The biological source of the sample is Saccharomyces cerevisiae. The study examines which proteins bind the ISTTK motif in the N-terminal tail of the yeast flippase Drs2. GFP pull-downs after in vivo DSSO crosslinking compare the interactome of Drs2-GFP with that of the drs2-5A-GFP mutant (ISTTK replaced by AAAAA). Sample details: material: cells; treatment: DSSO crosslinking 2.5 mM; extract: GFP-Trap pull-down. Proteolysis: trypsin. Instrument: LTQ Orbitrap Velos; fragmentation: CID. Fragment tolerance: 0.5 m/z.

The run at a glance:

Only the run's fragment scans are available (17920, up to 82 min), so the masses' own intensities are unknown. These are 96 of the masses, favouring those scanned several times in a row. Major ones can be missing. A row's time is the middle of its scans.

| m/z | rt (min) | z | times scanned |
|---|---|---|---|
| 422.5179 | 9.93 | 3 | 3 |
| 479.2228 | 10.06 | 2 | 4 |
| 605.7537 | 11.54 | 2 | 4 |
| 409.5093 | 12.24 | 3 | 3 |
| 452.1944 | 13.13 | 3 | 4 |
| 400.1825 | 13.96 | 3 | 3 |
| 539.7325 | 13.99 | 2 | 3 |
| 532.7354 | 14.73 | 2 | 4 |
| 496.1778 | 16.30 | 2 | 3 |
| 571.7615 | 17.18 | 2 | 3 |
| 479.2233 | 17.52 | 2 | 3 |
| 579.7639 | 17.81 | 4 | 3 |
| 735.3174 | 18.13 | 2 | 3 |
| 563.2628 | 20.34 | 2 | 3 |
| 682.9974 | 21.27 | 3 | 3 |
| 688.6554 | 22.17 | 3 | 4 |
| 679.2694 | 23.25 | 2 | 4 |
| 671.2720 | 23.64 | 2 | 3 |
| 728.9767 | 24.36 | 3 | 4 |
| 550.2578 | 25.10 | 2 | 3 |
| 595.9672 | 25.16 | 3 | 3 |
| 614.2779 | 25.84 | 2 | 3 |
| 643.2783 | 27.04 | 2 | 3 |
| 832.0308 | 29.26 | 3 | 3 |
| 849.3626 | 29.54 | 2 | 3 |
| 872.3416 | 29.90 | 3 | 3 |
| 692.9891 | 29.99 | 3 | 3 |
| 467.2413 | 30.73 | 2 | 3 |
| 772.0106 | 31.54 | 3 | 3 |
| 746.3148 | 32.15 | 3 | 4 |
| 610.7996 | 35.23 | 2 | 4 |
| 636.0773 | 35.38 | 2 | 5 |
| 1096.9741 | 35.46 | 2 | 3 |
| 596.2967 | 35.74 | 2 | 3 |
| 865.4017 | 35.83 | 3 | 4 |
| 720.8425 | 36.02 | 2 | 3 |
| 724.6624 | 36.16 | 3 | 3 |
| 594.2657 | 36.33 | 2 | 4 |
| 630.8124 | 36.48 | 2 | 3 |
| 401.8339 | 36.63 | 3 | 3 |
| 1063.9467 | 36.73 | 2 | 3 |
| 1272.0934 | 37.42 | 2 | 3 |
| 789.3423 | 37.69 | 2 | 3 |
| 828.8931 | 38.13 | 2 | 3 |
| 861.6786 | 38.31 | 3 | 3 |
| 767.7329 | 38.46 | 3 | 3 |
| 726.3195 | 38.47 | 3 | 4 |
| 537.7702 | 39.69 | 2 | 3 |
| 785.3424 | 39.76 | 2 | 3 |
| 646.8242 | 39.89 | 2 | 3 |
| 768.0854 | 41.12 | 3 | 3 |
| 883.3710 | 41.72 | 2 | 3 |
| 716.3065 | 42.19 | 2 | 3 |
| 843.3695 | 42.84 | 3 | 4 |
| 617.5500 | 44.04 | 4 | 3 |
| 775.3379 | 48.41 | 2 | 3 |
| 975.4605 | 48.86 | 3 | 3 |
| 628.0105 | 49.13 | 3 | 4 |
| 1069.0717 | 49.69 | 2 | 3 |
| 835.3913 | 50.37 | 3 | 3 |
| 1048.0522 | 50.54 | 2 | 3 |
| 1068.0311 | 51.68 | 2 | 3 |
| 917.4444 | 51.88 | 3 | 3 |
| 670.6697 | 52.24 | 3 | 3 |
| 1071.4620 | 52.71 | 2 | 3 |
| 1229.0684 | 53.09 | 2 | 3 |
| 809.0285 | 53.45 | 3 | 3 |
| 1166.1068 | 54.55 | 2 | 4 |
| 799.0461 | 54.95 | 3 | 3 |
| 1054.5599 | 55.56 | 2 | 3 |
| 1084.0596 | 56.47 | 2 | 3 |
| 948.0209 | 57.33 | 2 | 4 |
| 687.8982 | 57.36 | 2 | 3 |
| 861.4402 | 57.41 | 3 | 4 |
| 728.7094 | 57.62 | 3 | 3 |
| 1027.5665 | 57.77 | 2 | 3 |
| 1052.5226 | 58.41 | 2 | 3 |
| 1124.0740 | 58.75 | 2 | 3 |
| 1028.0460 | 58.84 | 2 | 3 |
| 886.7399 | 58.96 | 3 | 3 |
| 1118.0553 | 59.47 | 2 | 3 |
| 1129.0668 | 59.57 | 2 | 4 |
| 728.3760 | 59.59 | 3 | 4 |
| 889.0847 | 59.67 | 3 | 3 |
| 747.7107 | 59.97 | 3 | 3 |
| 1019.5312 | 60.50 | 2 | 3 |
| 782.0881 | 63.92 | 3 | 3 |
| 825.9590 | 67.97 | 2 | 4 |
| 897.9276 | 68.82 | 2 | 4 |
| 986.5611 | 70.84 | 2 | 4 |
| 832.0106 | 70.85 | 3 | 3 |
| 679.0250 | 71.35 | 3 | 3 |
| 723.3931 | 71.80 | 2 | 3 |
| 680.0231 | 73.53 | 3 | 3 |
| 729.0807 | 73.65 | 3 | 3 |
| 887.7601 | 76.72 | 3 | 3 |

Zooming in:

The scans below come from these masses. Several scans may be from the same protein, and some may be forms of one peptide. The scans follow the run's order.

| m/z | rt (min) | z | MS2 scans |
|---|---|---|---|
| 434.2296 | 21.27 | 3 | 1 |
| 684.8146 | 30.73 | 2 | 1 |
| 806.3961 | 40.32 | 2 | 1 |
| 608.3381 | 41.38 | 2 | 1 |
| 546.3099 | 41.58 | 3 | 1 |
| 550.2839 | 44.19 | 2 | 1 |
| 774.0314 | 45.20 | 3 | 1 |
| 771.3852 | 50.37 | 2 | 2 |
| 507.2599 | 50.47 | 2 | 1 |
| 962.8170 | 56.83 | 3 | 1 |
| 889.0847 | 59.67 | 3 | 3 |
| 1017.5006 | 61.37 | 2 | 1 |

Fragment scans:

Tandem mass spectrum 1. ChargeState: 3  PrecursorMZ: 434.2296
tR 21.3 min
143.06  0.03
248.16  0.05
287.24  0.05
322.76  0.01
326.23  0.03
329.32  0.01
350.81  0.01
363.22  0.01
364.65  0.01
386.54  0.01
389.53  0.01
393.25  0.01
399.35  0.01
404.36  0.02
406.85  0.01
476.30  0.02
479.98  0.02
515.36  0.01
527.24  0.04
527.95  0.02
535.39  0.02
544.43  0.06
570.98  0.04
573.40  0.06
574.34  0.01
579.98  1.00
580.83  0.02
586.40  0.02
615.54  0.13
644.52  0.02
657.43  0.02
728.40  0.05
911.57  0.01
What each peak is:
ion	m/z
y2	248.16
y5	573.40
y5 2+	287.24
y9 2+	479.98
y10 2+	544.43
y11 2+	579.98
y12 2+	615.54
b2	143.06
b8	728.40
b11 2+	527.24
y11-H2O 2+	570.98
y5 M+1	574.34
Best hit: AAAEKADAPIDTK - confident, 99%

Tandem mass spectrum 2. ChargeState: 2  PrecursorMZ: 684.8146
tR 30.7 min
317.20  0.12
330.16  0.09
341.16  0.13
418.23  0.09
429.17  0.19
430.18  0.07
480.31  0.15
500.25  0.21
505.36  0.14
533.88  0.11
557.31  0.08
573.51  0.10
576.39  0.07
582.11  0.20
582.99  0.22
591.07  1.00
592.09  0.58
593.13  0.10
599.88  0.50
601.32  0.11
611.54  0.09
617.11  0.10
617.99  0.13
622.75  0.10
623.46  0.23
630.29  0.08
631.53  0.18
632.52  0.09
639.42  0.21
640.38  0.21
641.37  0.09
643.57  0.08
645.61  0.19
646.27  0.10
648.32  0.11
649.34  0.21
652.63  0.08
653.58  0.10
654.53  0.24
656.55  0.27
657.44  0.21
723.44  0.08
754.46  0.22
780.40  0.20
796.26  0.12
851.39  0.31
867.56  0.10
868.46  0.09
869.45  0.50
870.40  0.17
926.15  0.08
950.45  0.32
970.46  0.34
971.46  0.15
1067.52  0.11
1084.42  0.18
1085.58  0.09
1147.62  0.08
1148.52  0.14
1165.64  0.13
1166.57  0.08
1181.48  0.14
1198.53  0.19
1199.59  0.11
What each peak is:
ion	m/z
y3	317.20
y4	480.31
y5	640.38
y6	754.46
y7	869.45
y8	970.46
y9	1084.42
y10	1198.53
y10 2+	599.88
y11 2+	649.34
b5	500.25
b10	1165.64
y9-NH3	1067.52
y10-NH3	1181.48
b10-H2O	1147.62
b10-NH3	1148.52
y5 M+1	641.37
y7 M+1	870.40
y8 M+1	971.46
y9 M+1	1085.58
b10 M+1	1166.57
y10 M+1	1199.59
Best hit: AVNNTDNC[Carbamidomethyl]YLGK - confident, 99%

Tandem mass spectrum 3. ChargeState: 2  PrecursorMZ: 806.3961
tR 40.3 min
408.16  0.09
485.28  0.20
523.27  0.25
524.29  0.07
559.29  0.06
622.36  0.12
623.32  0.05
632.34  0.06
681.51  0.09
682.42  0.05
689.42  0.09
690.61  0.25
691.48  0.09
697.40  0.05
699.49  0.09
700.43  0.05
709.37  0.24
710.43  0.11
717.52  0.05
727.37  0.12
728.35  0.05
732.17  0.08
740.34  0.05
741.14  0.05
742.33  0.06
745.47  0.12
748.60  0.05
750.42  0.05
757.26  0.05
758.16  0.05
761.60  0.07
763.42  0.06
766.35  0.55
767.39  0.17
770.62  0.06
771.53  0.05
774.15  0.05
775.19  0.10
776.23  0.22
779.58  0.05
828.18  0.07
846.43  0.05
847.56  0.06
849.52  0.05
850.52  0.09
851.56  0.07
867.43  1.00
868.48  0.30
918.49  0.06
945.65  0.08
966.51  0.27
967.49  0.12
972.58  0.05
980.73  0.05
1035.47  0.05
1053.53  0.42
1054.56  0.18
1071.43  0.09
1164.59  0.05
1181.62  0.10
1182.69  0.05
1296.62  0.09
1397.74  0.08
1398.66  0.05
What each peak is:
ion	m/z
y3	408.16
y4	523.27
y5	622.36
y6	709.37
y7	766.35
y8	867.43
y9	966.51
y10	1053.53
y11	1181.62
y12	1296.62
y13	1397.74
y13 2+	699.49
b5	559.29
b7	745.47
b8	846.43
y8-H2O	849.52
y10-H2O	1035.47
y11-NH3	1164.59
b7-H2O	727.37
b10-H2O	972.58
y4 M+1	524.29
y5 M+1	623.32
y6 M+1	710.43
y7 M+1	767.39
y8 M+1	868.48
y9 M+1	967.49
y10 M+1	1054.56
y11 M+1	1182.69
y13 M+1	1398.66
Best hit: LTTDQSVTGSVDFNK - confident, 99%

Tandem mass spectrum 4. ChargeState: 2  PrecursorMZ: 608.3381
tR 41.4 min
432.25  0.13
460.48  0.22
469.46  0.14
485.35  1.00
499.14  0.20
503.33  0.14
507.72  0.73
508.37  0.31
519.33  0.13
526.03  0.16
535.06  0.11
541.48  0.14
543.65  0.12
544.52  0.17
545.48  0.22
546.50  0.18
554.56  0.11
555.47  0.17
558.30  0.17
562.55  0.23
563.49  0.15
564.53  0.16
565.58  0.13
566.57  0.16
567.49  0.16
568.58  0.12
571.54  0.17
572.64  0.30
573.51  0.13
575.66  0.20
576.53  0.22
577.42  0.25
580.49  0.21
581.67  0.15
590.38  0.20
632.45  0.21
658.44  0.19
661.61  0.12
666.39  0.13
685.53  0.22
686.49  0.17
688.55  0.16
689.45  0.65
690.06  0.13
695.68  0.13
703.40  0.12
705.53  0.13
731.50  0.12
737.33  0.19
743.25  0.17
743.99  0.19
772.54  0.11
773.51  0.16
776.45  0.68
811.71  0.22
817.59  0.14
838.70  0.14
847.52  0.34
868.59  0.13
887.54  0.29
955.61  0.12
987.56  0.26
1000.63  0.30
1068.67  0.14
What each peak is:
ion	m/z
y3	432.25
y4	545.48
y5	658.44
y6	773.51
y7	887.54
y8	1000.63
b5	558.30
Best hit: SKLNDLLEQR - fairly confident, 90%

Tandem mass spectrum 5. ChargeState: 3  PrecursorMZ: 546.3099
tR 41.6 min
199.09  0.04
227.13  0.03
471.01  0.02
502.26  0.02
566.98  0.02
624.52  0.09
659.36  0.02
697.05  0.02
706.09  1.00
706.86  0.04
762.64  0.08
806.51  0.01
What each peak is:
ion	m/z
y11 2+	566.98
y12 2+	624.52
y13 2+	706.09
y13 3+	471.01
y14 2+	762.64
b2	227.13
y13-H2O 2+	697.05
a2	199.09
Best hit: ILYN[Deamidated]GSLTKPISTTK - leaning, 75% / none of these - doubtful, 25%

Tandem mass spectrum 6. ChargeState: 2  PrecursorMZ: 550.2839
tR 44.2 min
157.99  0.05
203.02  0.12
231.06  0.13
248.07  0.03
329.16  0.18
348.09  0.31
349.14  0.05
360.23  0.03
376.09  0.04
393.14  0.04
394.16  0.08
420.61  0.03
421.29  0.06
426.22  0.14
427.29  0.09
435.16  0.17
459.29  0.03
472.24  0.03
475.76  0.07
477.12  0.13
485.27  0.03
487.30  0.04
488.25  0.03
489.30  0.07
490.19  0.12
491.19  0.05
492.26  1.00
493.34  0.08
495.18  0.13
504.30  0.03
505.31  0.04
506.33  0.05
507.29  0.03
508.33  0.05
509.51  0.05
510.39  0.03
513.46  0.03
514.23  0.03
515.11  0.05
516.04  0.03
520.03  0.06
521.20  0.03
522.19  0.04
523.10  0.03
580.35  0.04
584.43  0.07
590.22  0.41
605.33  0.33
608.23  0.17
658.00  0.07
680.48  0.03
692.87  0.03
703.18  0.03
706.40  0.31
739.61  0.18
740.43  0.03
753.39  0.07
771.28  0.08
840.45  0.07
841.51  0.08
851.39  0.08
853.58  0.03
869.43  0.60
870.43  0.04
What each peak is:
ion	m/z
y3	329.16
y4	492.26
y5	605.33
y6	706.40
y7	869.43
y7 2+	435.16
b2	231.06
b3	394.16
b4	495.18
b5	608.23
b6	771.28
y7-H2O	851.39
y7-H2O 2+	426.22
b3-H2O	376.09
b4-H2O	477.12
b5-H2O	590.22
b6-H2O	753.39
a2	203.02
a7	840.45
y4 M+1	493.34
y7 M+1	870.43
Best hit: MVYTIYPGR - confident, 99%

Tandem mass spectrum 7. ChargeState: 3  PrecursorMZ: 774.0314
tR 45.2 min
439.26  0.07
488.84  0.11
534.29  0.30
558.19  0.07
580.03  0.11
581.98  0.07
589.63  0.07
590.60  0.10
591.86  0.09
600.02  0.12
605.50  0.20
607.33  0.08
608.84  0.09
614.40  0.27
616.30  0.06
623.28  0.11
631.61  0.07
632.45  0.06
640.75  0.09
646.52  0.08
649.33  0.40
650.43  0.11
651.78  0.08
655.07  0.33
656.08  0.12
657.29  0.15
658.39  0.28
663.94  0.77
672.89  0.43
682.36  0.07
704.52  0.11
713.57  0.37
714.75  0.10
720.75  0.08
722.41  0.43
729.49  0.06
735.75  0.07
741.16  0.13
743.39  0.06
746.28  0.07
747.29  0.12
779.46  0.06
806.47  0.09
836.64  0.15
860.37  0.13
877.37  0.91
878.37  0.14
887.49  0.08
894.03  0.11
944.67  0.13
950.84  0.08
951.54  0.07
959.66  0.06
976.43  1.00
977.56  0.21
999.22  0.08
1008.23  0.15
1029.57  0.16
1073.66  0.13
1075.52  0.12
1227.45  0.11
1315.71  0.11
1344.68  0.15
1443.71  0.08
What each peak is:
ion	m/z
y4	534.29
y5	649.33
y7	877.37
y7 2+	439.26
y8	976.43
y8 2+	488.84
y9	1075.52
y10 2+	581.98
y12 2+	682.36
b11 2+	580.03
b12 2+	623.28
b13	1344.68
b13 2+	672.89
b14	1443.71
b14 2+	722.41
b16 2+	836.64
b17 2+	894.03
b18 2+	950.84
b19 2+	1008.23
b20 2+	1073.66
y6-H2O	746.28
y6-NH3	747.29
y7-NH3	860.37
y11-H2O 2+	616.30
b12-H2O 2+	614.40
b13-H2O 2+	663.94
b14-H2O 2+	713.57
b19-H2O 2+	999.22
y5 M+1	650.43
y7 M+1	878.37
y8 M+1	977.56
Best hit: FVMIHGNSANSSVVIDDNNMR - confident, 99%

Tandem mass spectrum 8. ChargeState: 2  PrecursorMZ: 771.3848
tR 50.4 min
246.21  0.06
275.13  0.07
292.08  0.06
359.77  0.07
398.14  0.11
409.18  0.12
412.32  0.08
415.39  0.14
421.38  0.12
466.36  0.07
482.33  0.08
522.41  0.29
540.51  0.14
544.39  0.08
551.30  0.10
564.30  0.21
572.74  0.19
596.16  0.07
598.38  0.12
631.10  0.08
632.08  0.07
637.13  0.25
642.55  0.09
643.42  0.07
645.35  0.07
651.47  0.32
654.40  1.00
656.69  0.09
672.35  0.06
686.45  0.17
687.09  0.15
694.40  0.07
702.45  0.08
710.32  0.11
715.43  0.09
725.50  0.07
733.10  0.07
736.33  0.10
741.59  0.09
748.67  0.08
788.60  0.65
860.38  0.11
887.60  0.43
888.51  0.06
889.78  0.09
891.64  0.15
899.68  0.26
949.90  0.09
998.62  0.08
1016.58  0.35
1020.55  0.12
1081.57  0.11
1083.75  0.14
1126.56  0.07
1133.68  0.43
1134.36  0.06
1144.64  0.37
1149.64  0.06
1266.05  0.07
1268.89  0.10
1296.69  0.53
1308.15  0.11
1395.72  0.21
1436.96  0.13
What each peak is:
ion	m/z
y2	246.21
y4	522.41
y5	651.47
y6	788.60
y7	887.60
y8	1016.58
y9	1144.64
y10 2+	654.40
b3	398.14
b8	1020.55
b9	1133.68
b10	1296.69
b11	1395.72
y8-H2O	998.62
y9-H2O	1126.56
b6-H2O	736.33
y7 M+1	888.51
Best hit: SFYQEVHELYVK - confident, 99%

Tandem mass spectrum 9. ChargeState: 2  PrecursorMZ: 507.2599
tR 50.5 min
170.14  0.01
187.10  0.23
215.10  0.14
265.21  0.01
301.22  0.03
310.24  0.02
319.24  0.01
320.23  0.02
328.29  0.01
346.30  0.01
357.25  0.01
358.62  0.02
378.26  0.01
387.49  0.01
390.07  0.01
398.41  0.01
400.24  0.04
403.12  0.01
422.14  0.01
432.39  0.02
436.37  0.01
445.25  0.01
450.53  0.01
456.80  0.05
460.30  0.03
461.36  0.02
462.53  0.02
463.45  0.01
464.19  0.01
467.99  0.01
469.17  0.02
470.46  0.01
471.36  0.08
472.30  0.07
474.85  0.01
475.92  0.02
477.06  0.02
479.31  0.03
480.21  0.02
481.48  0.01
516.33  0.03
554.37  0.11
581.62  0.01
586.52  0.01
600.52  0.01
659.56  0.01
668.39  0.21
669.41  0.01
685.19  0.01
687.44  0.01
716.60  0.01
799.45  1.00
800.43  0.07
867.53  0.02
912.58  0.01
What each peak is:
ion	m/z
y2	310.24
y4	554.37
y5	668.39
y6	799.45
y6 2+	400.24
y7 2+	456.80
b2	215.10
b4	460.30
a2	187.10
y5 M+1	669.41
y6 M+1	800.43
Best hit: TLMNPFYK - confident, 99%

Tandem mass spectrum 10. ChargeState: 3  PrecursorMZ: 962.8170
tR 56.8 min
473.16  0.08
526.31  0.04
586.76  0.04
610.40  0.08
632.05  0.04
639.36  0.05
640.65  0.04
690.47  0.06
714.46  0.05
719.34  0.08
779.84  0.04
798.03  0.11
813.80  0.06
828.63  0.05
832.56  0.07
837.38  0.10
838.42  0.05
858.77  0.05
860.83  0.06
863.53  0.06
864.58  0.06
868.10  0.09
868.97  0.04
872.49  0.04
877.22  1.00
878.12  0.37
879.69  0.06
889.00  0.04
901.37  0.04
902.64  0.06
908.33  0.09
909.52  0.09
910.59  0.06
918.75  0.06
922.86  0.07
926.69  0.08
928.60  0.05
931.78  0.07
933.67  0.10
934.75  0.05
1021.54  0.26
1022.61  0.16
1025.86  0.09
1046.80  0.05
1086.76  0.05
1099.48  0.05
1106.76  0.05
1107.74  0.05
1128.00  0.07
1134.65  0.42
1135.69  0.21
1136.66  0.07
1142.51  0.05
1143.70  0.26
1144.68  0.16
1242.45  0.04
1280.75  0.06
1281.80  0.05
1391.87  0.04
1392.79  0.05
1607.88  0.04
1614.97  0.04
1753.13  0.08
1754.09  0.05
What each peak is:
ion	m/z
y8	719.34
y9	832.56
y12	1143.70
y13	1280.75
y15 2+	779.84
y16 2+	828.63
y17 2+	877.22
y18 2+	933.67
y20 2+	1025.86
y23 3+	798.03
b7	690.47
b8	837.38
b10	1021.54
b11	1134.65
b16 2+	872.49
y17-H2O 2+	868.10
b9 or b27-H2O 3+	908.33
b8 M+1	838.42
b10 M+1	1022.61
b11 M+1	1135.69
y12 M+1	1144.68
y13 M+1	1281.80
Best hit: [Gln->pyro-Glu]-QLAAEHGFALIPPYDHPDVIAGQGTSAK - confident, 99%

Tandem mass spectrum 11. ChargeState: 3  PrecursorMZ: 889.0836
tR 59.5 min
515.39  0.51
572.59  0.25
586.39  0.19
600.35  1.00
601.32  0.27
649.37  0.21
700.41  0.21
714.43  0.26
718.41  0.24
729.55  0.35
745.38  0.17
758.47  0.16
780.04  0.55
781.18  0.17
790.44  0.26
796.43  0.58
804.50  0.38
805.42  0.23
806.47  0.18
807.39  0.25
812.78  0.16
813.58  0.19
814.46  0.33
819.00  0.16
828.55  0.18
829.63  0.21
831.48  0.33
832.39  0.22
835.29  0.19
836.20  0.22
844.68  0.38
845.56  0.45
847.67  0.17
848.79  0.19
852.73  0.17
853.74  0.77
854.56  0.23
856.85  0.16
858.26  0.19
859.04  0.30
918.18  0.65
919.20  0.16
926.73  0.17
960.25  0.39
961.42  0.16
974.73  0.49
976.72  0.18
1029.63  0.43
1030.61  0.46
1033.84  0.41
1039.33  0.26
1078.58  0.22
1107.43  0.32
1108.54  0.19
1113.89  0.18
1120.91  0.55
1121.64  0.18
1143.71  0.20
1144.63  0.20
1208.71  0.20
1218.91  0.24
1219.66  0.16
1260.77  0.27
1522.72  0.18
What each peak is:
ion	m/z
y5	600.35
y7	804.50
y9	1029.63
y9 2+	515.39
y10	1143.71
y10 2+	572.59
y13 2+	729.55
y14 2+	780.04
y15 2+	853.74
y16 2+	918.18
y17 2+	974.73
y18 2+	1039.33
y19 2+	1120.91
y21 2+	1218.91
b6	718.41
b7	831.48
b9	1107.43
b10	1208.71
b13	1522.72
b14 2+	819.00
b17 2+	960.25
b18 2+	1033.84
b6-H2O	700.41
y5 M+1	601.32
y7 M+1	805.42
b7 M+1	832.39
b9 M+1	1108.54
Best hit: DNPVYEIEFTNAENPQGFPQDLK - confident, 99%

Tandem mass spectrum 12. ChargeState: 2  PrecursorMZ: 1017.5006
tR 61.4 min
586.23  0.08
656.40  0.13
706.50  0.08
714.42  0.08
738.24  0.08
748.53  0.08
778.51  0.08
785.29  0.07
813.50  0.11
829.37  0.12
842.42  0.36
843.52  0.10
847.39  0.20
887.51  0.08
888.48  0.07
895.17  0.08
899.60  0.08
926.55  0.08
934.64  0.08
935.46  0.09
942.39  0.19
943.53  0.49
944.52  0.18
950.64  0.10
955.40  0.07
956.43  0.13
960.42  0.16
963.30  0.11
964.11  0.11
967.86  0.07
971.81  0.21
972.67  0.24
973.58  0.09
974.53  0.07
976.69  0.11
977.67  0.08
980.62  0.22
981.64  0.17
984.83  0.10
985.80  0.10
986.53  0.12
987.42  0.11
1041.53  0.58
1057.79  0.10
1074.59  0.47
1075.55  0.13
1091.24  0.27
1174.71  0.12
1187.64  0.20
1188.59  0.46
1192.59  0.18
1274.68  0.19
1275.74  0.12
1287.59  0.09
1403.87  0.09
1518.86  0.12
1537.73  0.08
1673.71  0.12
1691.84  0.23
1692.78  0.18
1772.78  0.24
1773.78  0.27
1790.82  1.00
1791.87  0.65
What each peak is:
ion	m/z
y6	656.40
y7	785.29
y8	842.42
y9	943.53
y10	1074.59
y11	1187.64
y12	1274.68
y13	1403.87
y14	1518.86
b8	847.39
b9	960.42
b11	1192.59
b16	1691.84
b17	1790.82
y9-NH3	926.55
b8-H2O	829.37
b9-H2O	942.39
b16-H2O	1673.71
b17-H2O	1772.78
y8 M+1	843.52
y9 M+1	944.52
y10 M+1	1075.55
y12 M+1	1275.74
b16 M+1	1692.78
b17-H2O M+1	1773.78
b17 M+1	1791.87
Best hit: GESEIDESLMTGESILVPK - confident, 99%

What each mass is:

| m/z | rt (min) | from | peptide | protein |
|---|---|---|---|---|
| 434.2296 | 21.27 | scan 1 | AAAEKADAPIDTK | KRE2 |
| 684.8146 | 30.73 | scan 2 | AVNNTDNC[Carbamidomethyl]YLGK | TRS20 |
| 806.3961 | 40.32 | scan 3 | LTTDQSVTGSVDFNK | TRS120 |
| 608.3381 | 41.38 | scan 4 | SKLNDLLEQR | STV1 |
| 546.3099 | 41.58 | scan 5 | ILYN[Deamidated]GSLTKPISTTK (uncertain) | TRS120, if the peptide is right |
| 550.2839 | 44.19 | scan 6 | MVYTIYPGR | TRS120 |
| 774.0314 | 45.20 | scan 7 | FVMIHGNSANSSVVIDDNNMR | TRS20 |
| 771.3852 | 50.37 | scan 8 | SFYQEVHELYVK | TRS20 |
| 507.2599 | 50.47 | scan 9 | TLMNPFYK | TRS20 |
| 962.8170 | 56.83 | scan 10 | [Gln->pyro-Glu]-QLAAEHGFALIPPYDHPDVIAGQGTSAK | SRY1 |
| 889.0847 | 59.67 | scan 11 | DNPVYEIEFTNAENPQGFPQDLK | TRS20 |
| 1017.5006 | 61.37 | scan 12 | GESEIDESLMTGESILVPK | CCC2 |

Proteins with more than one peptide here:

- Scans 2, 7, 8, 9 and 11: 5 peptides of Trafficking protein particle complex subunit 20 (TRS20, P38334). These scans cover residues 12-34, 80-91 and 111-151 of its 175 residues.
- Scans 3 and 6: 2 peptides of Trafficking protein particle complex II-specific subunit 120 (TRS120, Q04183). These scans cover residues 1137-1151 and 1160-1168 of its 1289 residues. Scan 5 may belong here too.